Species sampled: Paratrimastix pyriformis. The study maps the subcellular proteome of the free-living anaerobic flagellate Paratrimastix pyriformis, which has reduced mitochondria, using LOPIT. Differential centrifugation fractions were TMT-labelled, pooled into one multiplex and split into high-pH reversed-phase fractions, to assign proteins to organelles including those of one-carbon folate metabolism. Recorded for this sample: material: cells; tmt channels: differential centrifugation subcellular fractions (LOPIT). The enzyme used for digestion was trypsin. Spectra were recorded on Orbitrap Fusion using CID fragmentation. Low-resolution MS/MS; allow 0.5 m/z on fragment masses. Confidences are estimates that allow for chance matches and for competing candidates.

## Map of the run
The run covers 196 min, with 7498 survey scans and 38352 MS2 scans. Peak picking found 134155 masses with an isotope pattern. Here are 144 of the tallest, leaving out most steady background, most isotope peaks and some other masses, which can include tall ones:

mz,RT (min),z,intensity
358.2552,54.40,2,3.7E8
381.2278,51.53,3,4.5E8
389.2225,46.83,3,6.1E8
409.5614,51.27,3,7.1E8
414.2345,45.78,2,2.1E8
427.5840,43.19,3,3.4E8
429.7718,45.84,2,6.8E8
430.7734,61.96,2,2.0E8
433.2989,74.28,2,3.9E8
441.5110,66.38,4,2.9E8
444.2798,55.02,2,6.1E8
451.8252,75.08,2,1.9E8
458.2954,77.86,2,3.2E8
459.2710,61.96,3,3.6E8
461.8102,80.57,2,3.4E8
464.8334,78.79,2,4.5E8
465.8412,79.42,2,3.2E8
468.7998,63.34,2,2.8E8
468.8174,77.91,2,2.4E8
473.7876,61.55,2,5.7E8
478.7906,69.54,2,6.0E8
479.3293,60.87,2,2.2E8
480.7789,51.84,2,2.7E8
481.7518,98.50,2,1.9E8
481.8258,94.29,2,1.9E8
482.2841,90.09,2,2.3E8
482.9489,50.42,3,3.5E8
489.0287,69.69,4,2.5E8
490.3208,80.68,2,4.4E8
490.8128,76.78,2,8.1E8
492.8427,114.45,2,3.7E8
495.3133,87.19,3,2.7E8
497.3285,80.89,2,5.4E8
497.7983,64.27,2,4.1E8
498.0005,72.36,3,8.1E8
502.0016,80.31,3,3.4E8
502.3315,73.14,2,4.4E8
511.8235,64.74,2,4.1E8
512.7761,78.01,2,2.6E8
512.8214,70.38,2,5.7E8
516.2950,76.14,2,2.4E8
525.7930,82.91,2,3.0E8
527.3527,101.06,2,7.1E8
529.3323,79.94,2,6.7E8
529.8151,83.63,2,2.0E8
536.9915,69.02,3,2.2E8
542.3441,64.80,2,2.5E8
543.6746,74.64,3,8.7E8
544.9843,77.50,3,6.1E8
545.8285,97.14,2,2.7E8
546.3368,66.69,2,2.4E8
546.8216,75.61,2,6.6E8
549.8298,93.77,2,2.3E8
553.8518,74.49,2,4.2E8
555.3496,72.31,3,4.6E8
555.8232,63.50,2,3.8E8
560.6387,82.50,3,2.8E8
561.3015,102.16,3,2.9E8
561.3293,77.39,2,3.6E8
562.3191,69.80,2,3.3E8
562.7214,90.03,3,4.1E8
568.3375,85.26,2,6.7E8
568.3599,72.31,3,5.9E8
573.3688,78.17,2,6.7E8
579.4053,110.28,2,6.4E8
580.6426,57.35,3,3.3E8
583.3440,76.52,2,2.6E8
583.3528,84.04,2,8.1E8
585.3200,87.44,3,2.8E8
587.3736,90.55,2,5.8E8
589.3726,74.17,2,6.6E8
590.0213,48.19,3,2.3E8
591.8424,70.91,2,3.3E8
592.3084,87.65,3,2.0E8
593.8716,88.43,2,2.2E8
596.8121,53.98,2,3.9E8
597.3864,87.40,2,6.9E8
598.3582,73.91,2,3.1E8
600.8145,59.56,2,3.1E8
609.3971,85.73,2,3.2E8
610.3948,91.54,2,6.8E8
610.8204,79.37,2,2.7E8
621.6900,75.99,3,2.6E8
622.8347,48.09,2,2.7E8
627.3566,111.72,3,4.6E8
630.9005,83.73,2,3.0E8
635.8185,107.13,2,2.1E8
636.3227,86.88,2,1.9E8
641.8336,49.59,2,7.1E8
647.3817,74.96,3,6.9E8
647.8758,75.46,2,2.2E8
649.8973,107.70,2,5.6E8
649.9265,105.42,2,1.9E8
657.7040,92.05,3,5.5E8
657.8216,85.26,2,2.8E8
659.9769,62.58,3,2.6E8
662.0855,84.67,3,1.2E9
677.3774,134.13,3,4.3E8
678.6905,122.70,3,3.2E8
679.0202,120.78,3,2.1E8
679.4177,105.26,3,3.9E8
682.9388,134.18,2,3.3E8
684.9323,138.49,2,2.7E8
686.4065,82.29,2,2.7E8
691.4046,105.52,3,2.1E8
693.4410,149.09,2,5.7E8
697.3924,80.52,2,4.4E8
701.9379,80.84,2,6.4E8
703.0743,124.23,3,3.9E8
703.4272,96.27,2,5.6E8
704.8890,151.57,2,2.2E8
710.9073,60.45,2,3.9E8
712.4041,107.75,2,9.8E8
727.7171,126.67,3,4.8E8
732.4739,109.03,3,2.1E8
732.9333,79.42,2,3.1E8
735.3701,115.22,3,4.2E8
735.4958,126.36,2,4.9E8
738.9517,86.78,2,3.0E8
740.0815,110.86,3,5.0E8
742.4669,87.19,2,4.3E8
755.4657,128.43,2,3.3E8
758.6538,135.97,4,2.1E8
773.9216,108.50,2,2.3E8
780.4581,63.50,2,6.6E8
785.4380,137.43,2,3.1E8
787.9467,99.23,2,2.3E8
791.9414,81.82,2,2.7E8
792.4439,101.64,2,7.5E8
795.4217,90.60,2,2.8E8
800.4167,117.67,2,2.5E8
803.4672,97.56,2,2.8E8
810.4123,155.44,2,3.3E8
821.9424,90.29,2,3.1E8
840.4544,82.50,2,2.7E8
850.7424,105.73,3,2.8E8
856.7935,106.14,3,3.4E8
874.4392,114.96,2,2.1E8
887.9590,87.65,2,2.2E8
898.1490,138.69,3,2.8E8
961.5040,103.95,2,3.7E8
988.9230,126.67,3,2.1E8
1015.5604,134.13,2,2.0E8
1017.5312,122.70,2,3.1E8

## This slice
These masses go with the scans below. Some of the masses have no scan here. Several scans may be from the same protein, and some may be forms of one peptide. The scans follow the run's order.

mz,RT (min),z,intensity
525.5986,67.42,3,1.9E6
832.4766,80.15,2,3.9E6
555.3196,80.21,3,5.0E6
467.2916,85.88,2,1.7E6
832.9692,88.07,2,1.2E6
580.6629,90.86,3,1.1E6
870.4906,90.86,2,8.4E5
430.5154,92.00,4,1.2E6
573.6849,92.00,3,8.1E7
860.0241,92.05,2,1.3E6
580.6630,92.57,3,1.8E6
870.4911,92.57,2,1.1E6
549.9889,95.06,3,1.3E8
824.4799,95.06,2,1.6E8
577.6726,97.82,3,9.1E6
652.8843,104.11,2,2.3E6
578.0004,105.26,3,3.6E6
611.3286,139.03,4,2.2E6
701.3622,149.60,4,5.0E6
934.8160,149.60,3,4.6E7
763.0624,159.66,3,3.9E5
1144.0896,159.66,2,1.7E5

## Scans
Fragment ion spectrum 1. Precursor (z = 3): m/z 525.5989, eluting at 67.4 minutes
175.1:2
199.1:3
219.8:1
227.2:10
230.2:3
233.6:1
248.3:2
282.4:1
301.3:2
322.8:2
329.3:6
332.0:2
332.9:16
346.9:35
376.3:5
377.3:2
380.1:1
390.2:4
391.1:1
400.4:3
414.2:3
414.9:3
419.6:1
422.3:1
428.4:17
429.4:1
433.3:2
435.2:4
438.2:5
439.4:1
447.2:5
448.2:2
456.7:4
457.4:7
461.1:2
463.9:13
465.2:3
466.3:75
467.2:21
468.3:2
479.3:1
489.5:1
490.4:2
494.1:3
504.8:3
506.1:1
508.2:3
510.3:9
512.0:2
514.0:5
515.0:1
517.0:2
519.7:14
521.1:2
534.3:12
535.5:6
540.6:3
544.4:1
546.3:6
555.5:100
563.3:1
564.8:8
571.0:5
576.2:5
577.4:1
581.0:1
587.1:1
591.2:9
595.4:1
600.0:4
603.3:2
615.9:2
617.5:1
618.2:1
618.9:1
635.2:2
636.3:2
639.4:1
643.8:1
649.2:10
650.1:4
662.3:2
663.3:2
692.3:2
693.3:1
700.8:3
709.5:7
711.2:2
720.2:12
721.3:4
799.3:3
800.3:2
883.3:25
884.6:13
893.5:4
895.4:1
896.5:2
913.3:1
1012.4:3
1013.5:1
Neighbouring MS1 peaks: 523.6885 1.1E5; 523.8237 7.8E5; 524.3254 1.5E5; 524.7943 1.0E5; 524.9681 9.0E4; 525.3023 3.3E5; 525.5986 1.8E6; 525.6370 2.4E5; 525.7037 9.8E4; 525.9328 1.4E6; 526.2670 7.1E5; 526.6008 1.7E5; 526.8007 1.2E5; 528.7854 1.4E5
Peptide call: [+229.1629]-VHPEYADVMER
Confidence: 0.99
Other contenders: none close
Source protein: Glutamate dehydrogenase (PAPYR_6291, A0ABQ8UHX7)
Ions assigned: 329.3 (b1), 346.9 (b4²⁺), 428.4 (b5²⁺), 435.2 (y3), 438.2 (a2), 463.9 (b6²⁺), 466.3 (b2), 467.2 (b2 13C), 519.7 (prec-H2O³⁺), 534.3 (y4), 555.5 (y9²⁺), 649.2 (y5), 650.1 (y5 13C), 700.8 (b10²⁺), 720.2 (y6), 721.3 (y6 13C), 883.3 (y7), 1012.4 (y8), 1013.5 (y8 13C)

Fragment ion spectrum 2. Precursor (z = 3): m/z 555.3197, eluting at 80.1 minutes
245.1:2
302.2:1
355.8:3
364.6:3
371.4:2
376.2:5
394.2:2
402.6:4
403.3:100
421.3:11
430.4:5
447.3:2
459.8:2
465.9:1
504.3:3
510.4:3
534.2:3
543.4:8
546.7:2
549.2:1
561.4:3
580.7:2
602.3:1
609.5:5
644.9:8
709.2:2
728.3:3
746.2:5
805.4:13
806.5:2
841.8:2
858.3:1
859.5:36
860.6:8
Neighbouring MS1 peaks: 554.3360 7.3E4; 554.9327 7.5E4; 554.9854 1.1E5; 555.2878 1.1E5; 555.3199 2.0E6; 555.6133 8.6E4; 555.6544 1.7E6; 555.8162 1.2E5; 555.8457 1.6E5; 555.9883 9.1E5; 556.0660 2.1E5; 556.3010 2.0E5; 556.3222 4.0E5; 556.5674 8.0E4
Peptide call: [+229.1629]-NSLTTLPM[+15.9949]GGAK[+229.1629]
Confidence: 0.99
Other contenders: none close
Source protein: Glutamate dehydrogenase (PAPYR_6291, A0ABQ8UHX7)
Ions assigned: 376.2 (y1), 403.3 (y6²⁺), 421.3 (b6-H2O²⁺), 447.3 (y2), 459.8 (y7²⁺), 504.3 (y3), 510.4 (y8²⁺), 561.4 (y4), 580.7 (b9²⁺), 609.5 (b10²⁺), 644.9 (b11²⁺), 728.3 (b5-H2O), 805.4 (y6), 806.5 (y6 13C), 859.5 (b6), 860.6 (b6 13C)

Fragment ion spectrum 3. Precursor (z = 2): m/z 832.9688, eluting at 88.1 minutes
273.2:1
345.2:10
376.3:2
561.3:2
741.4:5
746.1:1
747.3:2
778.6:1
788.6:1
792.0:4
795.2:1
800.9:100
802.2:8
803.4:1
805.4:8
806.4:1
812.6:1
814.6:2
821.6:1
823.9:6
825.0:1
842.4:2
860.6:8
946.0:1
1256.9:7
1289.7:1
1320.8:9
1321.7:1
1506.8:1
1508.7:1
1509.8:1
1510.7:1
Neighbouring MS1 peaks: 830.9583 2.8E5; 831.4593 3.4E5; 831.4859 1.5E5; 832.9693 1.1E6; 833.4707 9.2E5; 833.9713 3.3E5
Peptide call: [+229.1629]-N[+0.9840]SLTTLPM[+15.9949]GGAK[+229.1629]
Confidence: 0.75
Other contenders: none close
Source protein: Glutamate dehydrogenase (PAPYR_6291, A0ABQ8UHX7), if the peptide is right
Ions assigned: 345.2 (b1), 376.3 (y1), 805.4 (y6), 806.4 (y6 13C), 823.9 (prec-H2O²⁺), 860.6 (b6), 1289.7 (b11), 1320.8 (y11), 1321.7 (y11 13C)

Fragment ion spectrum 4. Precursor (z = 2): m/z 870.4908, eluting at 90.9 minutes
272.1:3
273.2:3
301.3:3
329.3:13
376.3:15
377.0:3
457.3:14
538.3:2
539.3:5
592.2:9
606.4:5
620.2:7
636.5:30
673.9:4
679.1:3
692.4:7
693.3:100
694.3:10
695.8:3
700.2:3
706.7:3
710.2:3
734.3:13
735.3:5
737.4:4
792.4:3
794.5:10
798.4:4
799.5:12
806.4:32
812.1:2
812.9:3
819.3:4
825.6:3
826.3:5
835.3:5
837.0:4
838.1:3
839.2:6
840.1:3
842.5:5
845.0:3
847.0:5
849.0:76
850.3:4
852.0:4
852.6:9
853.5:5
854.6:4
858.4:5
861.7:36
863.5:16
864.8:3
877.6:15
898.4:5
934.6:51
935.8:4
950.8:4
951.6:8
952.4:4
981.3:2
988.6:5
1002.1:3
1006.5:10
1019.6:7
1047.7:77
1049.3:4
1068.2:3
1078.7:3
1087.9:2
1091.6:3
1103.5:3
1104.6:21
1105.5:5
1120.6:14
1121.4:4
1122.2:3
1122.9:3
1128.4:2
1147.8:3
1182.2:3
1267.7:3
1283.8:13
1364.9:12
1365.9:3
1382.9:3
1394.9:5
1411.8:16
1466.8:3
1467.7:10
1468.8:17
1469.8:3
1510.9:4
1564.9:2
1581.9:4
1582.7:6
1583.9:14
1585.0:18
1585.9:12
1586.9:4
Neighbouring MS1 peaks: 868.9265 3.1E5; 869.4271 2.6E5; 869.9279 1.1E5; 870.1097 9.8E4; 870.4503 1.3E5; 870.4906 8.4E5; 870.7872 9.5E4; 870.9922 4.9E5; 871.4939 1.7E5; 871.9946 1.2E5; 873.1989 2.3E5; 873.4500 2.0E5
Peptide call: [+229.1629]-VQYNQ[+0.9840]AIGPYK[+229.1629]
Confidence: 0.90
Other contenders: [+229.1629]-VQYN[+0.9840]QAIGPYK[+229.1629] (confidence 0.10)
Too few site-determining ions to place the modification firmly.
Source protein: Glutamate dehydrogenase (PAPYR_6291, A0ABQ8UHX7)
Ions assigned (best match): 301.3 (a1), 329.3 (b1), 376.3 (y1), 457.3 (b2), 539.3 (y2), 592.2 (a3), 636.5 (y3), 693.3 (y4), 694.3 (y4 13C), 734.3 (b4), 735.3 (b4 13C), 806.4 (y5), 861.7 (prec-H2O²⁺), 863.5 (b5), 877.6 (y6), 934.6 (b6), 1006.5 (y7), 1047.7 (b7), 1104.6 (b8), 1105.5 (b8 13C), 1120.6 (y8), 1121.4 (y8 13C), 1283.8 (y9), 1364.9 (b10), 1365.9 (b10 13C), 1411.8 (y10)

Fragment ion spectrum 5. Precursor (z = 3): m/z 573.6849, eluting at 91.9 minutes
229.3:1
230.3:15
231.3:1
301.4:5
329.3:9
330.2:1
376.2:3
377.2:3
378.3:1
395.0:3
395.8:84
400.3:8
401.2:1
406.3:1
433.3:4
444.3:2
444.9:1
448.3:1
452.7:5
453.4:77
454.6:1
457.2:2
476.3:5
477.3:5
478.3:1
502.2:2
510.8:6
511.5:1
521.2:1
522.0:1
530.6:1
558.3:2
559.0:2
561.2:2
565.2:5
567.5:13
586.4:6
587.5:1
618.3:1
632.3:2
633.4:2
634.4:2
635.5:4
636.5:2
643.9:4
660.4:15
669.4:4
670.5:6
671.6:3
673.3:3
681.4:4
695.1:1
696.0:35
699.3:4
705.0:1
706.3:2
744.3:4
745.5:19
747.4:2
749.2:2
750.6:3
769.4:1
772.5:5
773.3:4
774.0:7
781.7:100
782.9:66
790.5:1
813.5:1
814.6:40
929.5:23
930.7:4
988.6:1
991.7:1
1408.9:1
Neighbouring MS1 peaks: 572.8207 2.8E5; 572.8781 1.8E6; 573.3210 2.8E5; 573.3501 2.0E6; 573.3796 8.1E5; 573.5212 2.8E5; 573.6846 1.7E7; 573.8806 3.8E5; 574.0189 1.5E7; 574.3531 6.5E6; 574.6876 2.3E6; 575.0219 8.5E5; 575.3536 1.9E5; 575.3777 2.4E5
Peptide call: [+229.1629]-VAWLDDK[+229.1629]GK[+229.1629]
Confidence: 0.99
Other contenders: none close
Source protein: Glutamate dehydrogenase (PAPYR_6291, A0ABQ8UHX7)
Ions assigned: 301.4 (a1), 329.3 (b1), 376.2 (y1), 395.8 (y3²⁺), 400.3 (b2), 401.2 (b2 13C), 433.3 (y2), 453.4 (y4²⁺), 510.8 (y5²⁺), 567.5 (y6²⁺), 586.4 (b3), 587.5 (b3 13C), 643.9 (b7²⁺), 660.4 (y7²⁺), 696.0 (y8²⁺), 772.5 (y3-H2O), 814.6 (b5), 929.5 (b6)

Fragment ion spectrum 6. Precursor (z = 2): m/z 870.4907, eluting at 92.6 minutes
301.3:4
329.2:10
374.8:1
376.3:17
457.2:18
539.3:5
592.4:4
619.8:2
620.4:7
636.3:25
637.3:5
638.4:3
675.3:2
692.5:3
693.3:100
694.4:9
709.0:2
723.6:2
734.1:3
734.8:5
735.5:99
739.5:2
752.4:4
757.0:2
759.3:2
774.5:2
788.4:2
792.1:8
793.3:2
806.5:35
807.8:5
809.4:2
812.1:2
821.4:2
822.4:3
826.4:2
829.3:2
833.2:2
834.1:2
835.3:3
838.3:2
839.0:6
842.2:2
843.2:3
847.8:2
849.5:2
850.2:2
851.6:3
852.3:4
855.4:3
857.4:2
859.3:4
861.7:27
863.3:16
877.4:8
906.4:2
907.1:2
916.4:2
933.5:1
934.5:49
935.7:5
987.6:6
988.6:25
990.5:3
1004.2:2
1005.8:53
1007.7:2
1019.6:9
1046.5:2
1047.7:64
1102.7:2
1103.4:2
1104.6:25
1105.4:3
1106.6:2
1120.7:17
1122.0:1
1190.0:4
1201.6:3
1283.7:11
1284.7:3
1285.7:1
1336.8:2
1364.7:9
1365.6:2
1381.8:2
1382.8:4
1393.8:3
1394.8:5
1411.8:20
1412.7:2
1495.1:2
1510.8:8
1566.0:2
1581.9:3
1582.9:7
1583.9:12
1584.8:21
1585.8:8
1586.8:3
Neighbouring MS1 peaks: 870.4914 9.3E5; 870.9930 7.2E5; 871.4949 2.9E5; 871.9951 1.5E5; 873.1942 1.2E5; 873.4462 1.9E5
Same precursor as scan 4, but 2 min later. A modification may sit on another residue here, which would move the fragments between the two sites. Recurring here: scan 4's y2, y3, y4, y5, y6, y8, y9 and y10.
Peptide call: [+229.1629]-VQYN[+0.9840]QAIGPYK[+229.1629]
Confidence: 0.99
Other contenders: none close
Source protein: Glutamate dehydrogenase (PAPYR_6291, A0ABQ8UHX7)
Ions assigned: 301.3 (a1), 329.2 (b1), 376.3 (y1), 457.2 (b2), 539.3 (y2), 592.4 (a3), 620.4 (b3), 636.3 (y3), 637.3 (y3 13C), 693.3 (y4), 694.4 (y4 13C), 735.5 (b4), 806.5 (y5), 861.7 (prec-H2O²⁺), 877.4 (y6), 934.5 (b6), 935.7 (b6 13C), 988.6 (y7-NH3), 1005.8 (y7), 1019.6 (a7), 1047.7 (b7), 1104.6 (b8), 1105.4 (b8 13C), 1120.7 (y8), 1201.6 (b9), 1283.7 (y9), 1284.7 (y9 13C), 1364.7 (b10), 1365.6 (b10 13C), 1393.8 (y10-H2O), 1394.8 (y10-NH3), 1411.8 (y10), 1412.7 (y10 13C)

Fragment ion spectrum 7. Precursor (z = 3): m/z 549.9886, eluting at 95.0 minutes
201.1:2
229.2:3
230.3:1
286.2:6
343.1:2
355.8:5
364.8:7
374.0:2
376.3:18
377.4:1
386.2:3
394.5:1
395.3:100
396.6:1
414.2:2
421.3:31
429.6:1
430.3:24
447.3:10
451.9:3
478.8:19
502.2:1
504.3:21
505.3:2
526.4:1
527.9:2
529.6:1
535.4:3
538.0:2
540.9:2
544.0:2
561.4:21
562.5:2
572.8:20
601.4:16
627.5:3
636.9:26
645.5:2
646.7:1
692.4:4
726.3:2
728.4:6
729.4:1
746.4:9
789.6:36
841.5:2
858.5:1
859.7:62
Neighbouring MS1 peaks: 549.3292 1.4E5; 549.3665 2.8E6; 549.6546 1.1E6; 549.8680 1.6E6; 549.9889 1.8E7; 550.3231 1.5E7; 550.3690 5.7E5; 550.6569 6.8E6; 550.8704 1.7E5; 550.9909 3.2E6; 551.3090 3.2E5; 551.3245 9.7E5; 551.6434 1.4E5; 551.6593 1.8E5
Compared with scan 2, this peptide measures about 15.99 Da lighter. The peaks in common include that scan's b6, y1, y2, y3 and y4. Shifted by that mass, divided by the ion's charge: scan 2's b9²⁺ to 572.8, b10²⁺ to 601.4, b11²⁺ to 636.9, y6 to 789.6, y6²⁺ to 395.3.
Peptide call: [+229.1629]-NSLTTLPMGGAK[+229.1629]
Confidence: 0.99
Other contenders: none close
Source protein: Glutamate dehydrogenase (PAPYR_6291, A0ABQ8UHX7)
Ions assigned: 376.3 (y1), 377.4 (y1 13C), 386.2 (y6-H2O²⁺), 395.3 (y6²⁺), 414.2 (b2-NH3), 421.3 (b6-H2O²⁺), 430.3 (b6²⁺ or y2-NH3), 447.3 (y2), 451.9 (y7²⁺), 478.8 (b7²⁺), 504.3 (y3), 505.3 (y3 13C), 535.4 (b8-H2O²⁺), 561.4 (y4), 562.5 (y4 13C), 572.8 (b9²⁺), 601.4 (b10²⁺), 636.9 (b11²⁺), 645.5 (b4), 692.4 (y5), 728.4 (b5-H2O), 729.4 (b5-H2O 13C), 746.4 (b5), 789.6 (y6), 859.7 (b6)

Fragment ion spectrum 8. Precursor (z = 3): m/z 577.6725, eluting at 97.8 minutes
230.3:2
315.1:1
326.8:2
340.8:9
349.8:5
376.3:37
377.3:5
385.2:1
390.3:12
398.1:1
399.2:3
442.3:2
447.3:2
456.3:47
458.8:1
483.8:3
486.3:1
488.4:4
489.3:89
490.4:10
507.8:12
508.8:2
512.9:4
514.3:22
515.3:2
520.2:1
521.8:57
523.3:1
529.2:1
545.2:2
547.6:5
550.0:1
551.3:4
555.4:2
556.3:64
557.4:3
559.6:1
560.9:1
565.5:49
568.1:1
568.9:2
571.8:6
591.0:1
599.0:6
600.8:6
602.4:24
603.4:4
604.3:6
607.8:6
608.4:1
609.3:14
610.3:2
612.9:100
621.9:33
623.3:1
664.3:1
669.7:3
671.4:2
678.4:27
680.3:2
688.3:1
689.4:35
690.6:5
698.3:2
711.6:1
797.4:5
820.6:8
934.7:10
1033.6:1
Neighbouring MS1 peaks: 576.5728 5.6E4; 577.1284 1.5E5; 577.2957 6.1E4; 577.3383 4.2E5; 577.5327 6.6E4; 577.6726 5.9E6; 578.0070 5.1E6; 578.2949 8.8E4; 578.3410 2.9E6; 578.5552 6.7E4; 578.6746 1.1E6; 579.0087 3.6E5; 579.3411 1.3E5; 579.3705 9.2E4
Peptide call: [+229.1629]-FHPSVNMSIIK[+229.1629]
Confidence: 0.99
Other contenders: none close
Source protein: Glutamate dehydrogenase (PAPYR_6291, A0ABQ8UHX7)
Ions assigned: 340.8 (b4-H2O²⁺), 349.8 (b4²⁺), 376.3 (y1), 377.3 (b1), 390.3 (b5-H2O²⁺), 399.2 (b5²⁺), 447.3 (b6-H2O²⁺), 456.3 (b6²⁺), 489.3 (y2), 490.4 (y2 13C), 512.9 (b7-H2O²⁺), 514.3 (b2), 515.3 (b2 13C), 521.8 (b7²⁺), 556.3 (b8-H2O²⁺), 565.5 (b8²⁺), 571.8 (prec-H2O³⁺), 602.4 (y3), 603.4 (y3 13C), 609.3 (y9²⁺), 612.9 (b9-H2O²⁺), 621.9 (b9²⁺), 689.4 (y4), 690.6 (y4 13C), 797.4 (b5), 820.6 (y5), 1033.6 (y7)

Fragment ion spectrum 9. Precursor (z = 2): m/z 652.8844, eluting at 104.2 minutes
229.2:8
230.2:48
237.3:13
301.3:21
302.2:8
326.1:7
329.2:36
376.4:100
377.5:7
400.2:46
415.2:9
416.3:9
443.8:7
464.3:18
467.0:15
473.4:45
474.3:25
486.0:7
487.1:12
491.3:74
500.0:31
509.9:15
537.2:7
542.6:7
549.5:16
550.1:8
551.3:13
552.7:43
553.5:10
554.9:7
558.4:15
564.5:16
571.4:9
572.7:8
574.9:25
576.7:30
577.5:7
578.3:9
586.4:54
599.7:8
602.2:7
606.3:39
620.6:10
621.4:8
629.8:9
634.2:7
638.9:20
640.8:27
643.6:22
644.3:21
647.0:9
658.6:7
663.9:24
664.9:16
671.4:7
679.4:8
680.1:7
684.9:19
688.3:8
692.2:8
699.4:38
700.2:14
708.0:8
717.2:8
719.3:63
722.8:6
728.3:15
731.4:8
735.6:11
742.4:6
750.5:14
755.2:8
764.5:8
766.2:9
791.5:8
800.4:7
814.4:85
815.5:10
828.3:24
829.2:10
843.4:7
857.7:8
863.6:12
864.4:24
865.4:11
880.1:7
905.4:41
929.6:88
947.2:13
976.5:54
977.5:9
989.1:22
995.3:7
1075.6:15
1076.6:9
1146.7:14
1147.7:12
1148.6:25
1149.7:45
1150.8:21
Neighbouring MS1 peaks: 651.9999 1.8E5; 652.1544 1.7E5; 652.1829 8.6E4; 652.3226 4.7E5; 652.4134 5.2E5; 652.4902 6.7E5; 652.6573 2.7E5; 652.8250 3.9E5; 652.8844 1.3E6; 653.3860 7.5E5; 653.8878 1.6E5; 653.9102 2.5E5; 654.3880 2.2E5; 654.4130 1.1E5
Against scan 5, this peptide measures about 414.28 Da lighter. The peaks in common include scan 5's b1, b2, b3, b5, b6 and y1.
Peptide call: [+229.1629]-VAWLDDK[+229.1629]
Confidence: 0.99
Other contenders: none close
Source protein: Glutamate dehydrogenase (PAPYR_6291, A0ABQ8UHX7)
Ions assigned: 329.2 (b1), 376.4 (y1), 377.5 (y1 13C), 400.2 (b2), 491.3 (y2), 558.4 (a3), 586.4 (b3), 606.3 (y3), 671.4 (a4), 699.4 (b4), 719.3 (y4), 814.4 (b5), 815.5 (b5 13C), 905.4 (y5), 929.6 (b6), 976.5 (y6), 977.5 (y6 13C)

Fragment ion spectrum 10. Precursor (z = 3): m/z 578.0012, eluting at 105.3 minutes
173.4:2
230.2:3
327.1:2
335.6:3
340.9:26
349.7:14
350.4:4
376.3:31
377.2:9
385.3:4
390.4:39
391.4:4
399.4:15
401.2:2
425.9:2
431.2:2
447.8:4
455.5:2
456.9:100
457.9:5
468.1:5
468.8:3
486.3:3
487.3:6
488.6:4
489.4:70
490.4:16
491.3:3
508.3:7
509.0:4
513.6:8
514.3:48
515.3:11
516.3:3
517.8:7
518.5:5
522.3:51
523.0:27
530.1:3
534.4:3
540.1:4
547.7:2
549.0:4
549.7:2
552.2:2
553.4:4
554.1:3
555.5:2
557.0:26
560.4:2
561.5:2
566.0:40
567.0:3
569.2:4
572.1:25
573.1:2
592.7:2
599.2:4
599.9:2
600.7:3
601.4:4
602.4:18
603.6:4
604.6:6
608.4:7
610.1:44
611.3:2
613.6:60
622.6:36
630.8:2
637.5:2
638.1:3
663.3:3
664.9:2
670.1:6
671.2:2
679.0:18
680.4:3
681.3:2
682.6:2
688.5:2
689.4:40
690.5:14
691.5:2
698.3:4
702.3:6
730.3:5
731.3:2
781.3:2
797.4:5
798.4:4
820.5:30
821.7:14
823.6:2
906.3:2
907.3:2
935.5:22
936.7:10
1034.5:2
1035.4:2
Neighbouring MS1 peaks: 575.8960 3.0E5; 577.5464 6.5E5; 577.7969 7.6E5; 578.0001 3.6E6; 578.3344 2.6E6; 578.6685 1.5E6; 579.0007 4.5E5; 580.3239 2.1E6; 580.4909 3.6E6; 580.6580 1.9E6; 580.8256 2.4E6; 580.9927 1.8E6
Compared with scan 8, this peptide measures about 0.99 Da heavier. Shared peaks include that scan's b5²⁺, b7²⁺, b8²⁺, y1, y2, y3, y4 and y5.
Peptide call: [+229.1629]-FHPSVN[+0.9840]MSIIK[+229.1629]
Confidence: 0.99
Other contenders: none close
Source protein: Glutamate dehydrogenase (PAPYR_6291, A0ABQ8UHX7)
Ions assigned: 340.9 (b4-H2O²⁺), 349.7 (b4²⁺), 376.3 (y1), 390.4 (b5-H2O²⁺), 399.4 (b5²⁺), 456.9 (b6²⁺), 486.3 (a2), 489.4 (y2), 490.4 (y2 13C), 514.3 (b2), 515.3 (b2 13C), 522.3 (b7²⁺), 557.0 (b8-H2O²⁺), 566.0 (b8²⁺), 572.1 (prec-H2O³⁺), 602.4 (y3), 603.6 (y3 13C), 610.1 (y9²⁺), 613.6 (b9-H2O²⁺), 622.6 (b9²⁺), 679.0 (b10²⁺), 680.4 (b4-H2O), 681.3 (b4-H2O 13C), 689.4 (y4), 690.5 (y4 13C), 698.3 (b4), 797.4 (b5), 820.5 (y5), 935.5 (y6), 936.7 (y6 13C), 1034.5 (y7)

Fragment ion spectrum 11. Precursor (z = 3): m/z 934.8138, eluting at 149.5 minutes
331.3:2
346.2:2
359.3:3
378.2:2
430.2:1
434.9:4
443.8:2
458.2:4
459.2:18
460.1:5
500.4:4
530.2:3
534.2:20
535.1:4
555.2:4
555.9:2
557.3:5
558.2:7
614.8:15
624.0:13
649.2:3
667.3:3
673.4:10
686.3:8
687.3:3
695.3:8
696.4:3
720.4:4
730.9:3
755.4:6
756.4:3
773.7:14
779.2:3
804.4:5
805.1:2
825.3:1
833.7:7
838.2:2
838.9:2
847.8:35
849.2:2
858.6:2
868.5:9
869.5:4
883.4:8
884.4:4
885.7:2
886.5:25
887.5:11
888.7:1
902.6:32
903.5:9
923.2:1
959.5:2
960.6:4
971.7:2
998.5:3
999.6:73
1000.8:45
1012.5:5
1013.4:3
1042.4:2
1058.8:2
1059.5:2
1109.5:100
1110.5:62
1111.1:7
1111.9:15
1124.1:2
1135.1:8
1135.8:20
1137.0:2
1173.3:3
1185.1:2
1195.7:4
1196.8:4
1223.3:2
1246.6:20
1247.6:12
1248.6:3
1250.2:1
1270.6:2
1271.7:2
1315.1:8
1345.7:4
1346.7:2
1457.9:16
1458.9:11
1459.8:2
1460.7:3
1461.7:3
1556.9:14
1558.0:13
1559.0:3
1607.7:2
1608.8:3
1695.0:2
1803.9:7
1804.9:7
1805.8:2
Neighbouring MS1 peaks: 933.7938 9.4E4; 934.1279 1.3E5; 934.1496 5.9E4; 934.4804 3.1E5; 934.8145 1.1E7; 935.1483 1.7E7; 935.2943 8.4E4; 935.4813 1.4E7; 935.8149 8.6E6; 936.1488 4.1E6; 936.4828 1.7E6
Compared with scan 1, the neutral mass is about 1227.64 Da heavier. Recurring here: scan 1's y4, y5, y6, y7 and y8. Moved by the same mass, divided by the ion's charge: scan 1's b1 to 1556.9 (b12 here), b4²⁺ to 960.6 (b15²⁺ here).
Peptide call: [+229.1629]-EVVESLIPVFDVHPEYADVMER
Confidence: 0.99
Other contenders: none close
Source protein: Glutamate dehydrogenase (PAPYR_6291, A0ABQ8UHX7)
Ions assigned: 359.3 (b1), 458.2 (b2), 534.2 (y4), 535.1 (y4 13C), 557.3 (b3), 624.0 (y10²⁺), 649.2 (y5), 673.4 (y11²⁺), 720.4 (y6), 730.9 (y12²⁺), 755.4 (b5-H2O), 756.4 (b5-H2O 13C), 804.4 (y13²⁺), 847.8 (b13²⁺), 868.5 (b6-H2O), 869.5 (b6-H2O 13C), 883.4 (y7), 884.4 (y7 13C), 886.5 (b6), 887.5 (b6 13C), 902.6 (y15²⁺), 960.6 (b15²⁺), 999.6 (b7), 1000.8 (b7 13C), 1012.5 (y8), 1013.4 (y8 13C), 1109.5 (y9), 1110.5 (y9 13C), 1135.1 (b18²⁺), 1173.3 (y20²⁺), 1195.7 (b9), 1246.6 (y10), 1247.6 (y10 13C), 1345.7 (y11), 1346.7 (y11 13C), 1457.9 (b11), 1458.9 (b11 13C), 1460.7 (y12), 1461.7 (y12 13C), 1556.9 (b12), 1558.0 (b12 13C), 1803.9 (y15), 1804.9 (y15 13C)

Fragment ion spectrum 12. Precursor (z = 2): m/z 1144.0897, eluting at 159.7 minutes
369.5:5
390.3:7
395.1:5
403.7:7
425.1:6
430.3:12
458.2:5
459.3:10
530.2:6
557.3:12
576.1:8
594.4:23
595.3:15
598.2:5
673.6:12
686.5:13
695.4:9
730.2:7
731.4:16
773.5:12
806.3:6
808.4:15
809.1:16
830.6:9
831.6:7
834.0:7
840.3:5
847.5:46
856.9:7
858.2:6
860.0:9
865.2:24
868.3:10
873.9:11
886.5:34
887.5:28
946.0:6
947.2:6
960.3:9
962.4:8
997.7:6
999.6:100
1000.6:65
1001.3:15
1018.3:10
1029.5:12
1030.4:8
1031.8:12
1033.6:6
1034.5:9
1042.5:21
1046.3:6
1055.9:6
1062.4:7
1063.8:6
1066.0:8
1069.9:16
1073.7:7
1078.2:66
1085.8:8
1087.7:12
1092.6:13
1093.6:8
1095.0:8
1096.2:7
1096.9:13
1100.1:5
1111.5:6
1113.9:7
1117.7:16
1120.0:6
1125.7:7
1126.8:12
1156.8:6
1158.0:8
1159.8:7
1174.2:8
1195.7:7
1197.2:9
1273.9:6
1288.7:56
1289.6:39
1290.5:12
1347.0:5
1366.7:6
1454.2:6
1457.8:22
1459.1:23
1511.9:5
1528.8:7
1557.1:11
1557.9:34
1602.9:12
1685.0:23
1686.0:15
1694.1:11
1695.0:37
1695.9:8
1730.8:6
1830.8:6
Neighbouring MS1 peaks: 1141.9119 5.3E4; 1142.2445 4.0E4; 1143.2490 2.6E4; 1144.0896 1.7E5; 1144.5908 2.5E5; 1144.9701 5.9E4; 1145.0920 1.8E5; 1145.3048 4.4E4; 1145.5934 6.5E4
Against scan 11, this peptide measures about 515.25 Da lighter. Recurring here: scan 11's b2, b3, b6, b7, b9, b11, b12 and b13²⁺. Shifted by that mass: scan 11's y9 to 594.4 (y5 here), y10 to 731.4 (y6 here), y11 to 830.6 (y7 here), y15 to 1288.7 (y11 here).
Peptide call: [+229.1629]-EVVESLIPVFDVHPEYAD
Confidence: 0.99
Other contenders: none close
Source protein: Glutamate dehydrogenase (PAPYR_6291, A0ABQ8UHX7)
Ions assigned: 430.3 (a2), 458.2 (b2), 557.3 (b3), 594.4 (y5), 686.5 (b4), 731.4 (y6), 773.5 (b5), 830.6 (y7), 847.5 (b13²⁺), 886.5 (b6), 999.6 (b7), 1000.6 (b7 13C), 1092.6 (y9), 1093.6 (y9 13C), 1096.9 (b8), 1195.7 (b9), 1288.7 (y11), 1289.6 (y11 13C), 1457.8 (b11), 1557.1 (b12), 1694.1 (b13), 1730.8 (y15)

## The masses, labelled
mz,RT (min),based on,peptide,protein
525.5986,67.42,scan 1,[+229.1629]-VHPEYADVMER,Glutamate dehydrogenase (A0ABQ8UHX7)
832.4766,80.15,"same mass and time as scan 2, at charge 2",[+229.1629]-NSLTTLPM[+15.9949]GGAK[+229.1629],Glutamate dehydrogenase (A0ABQ8UHX7)
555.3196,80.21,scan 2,[+229.1629]-NSLTTLPM[+15.9949]GGAK[+229.1629],Glutamate dehydrogenase (A0ABQ8UHX7)
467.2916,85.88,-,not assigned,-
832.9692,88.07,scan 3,[+229.1629]-N[+0.9840]SLTTLPM[+15.9949]GGAK[+229.1629] (uncertain),"Glutamate dehydrogenase (A0ABQ8UHX7), if the peptide is right"
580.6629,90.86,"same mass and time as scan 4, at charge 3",[+229.1629]-VQYNQ[+0.9840]AIGPYK[+229.1629] (site uncertain),Glutamate dehydrogenase (A0ABQ8UHX7)
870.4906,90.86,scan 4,[+229.1629]-VQYNQ[+0.9840]AIGPYK[+229.1629] (site uncertain),Glutamate dehydrogenase (A0ABQ8UHX7)
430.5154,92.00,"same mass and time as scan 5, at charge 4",[+229.1629]-VAWLDDK[+229.1629]GK[+229.1629],Glutamate dehydrogenase (A0ABQ8UHX7)
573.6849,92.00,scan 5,[+229.1629]-VAWLDDK[+229.1629]GK[+229.1629],Glutamate dehydrogenase (A0ABQ8UHX7)
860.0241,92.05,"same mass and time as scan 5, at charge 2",[+229.1629]-VAWLDDK[+229.1629]GK[+229.1629],Glutamate dehydrogenase (A0ABQ8UHX7)
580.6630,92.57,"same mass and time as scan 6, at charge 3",[+229.1629]-VQYN[+0.9840]QAIGPYK[+229.1629],Glutamate dehydrogenase (A0ABQ8UHX7)
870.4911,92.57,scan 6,[+229.1629]-VQYN[+0.9840]QAIGPYK[+229.1629],Glutamate dehydrogenase (A0ABQ8UHX7)
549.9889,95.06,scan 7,[+229.1629]-NSLTTLPMGGAK[+229.1629],Glutamate dehydrogenase (A0ABQ8UHX7)
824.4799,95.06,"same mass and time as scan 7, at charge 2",[+229.1629]-NSLTTLPMGGAK[+229.1629],Glutamate dehydrogenase (A0ABQ8UHX7)
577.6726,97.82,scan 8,[+229.1629]-FHPSVNMSIIK[+229.1629],Glutamate dehydrogenase (A0ABQ8UHX7)
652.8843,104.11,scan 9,[+229.1629]-VAWLDDK[+229.1629],Glutamate dehydrogenase (A0ABQ8UHX7)
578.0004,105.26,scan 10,[+229.1629]-FHPSVN[+0.9840]MSIIK[+229.1629],Glutamate dehydrogenase (A0ABQ8UHX7)
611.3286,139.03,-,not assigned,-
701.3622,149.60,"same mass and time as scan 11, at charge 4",[+229.1629]-EVVESLIPVFDVHPEYADVMER,Glutamate dehydrogenase (A0ABQ8UHX7)
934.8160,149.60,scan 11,[+229.1629]-EVVESLIPVFDVHPEYADVMER,Glutamate dehydrogenase (A0ABQ8UHX7)
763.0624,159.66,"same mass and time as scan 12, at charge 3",[+229.1629]-EVVESLIPVFDVHPEYAD,Glutamate dehydrogenase (A0ABQ8UHX7)
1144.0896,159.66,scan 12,[+229.1629]-EVVESLIPVFDVHPEYAD,Glutamate dehydrogenase (A0ABQ8UHX7)

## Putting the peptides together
- Scans 1, 2, 4, 5, 6, 7, 8, 9, 10, 11 and 12: 8 peptides of Glutamate dehydrogenase (PAPYR_6291, A0ABQ8UHX7). These scans cover residues 30-51, 63-71, 80-90, 95-105 and 115-126 of its 447 residues. Scan 3 may belong here too.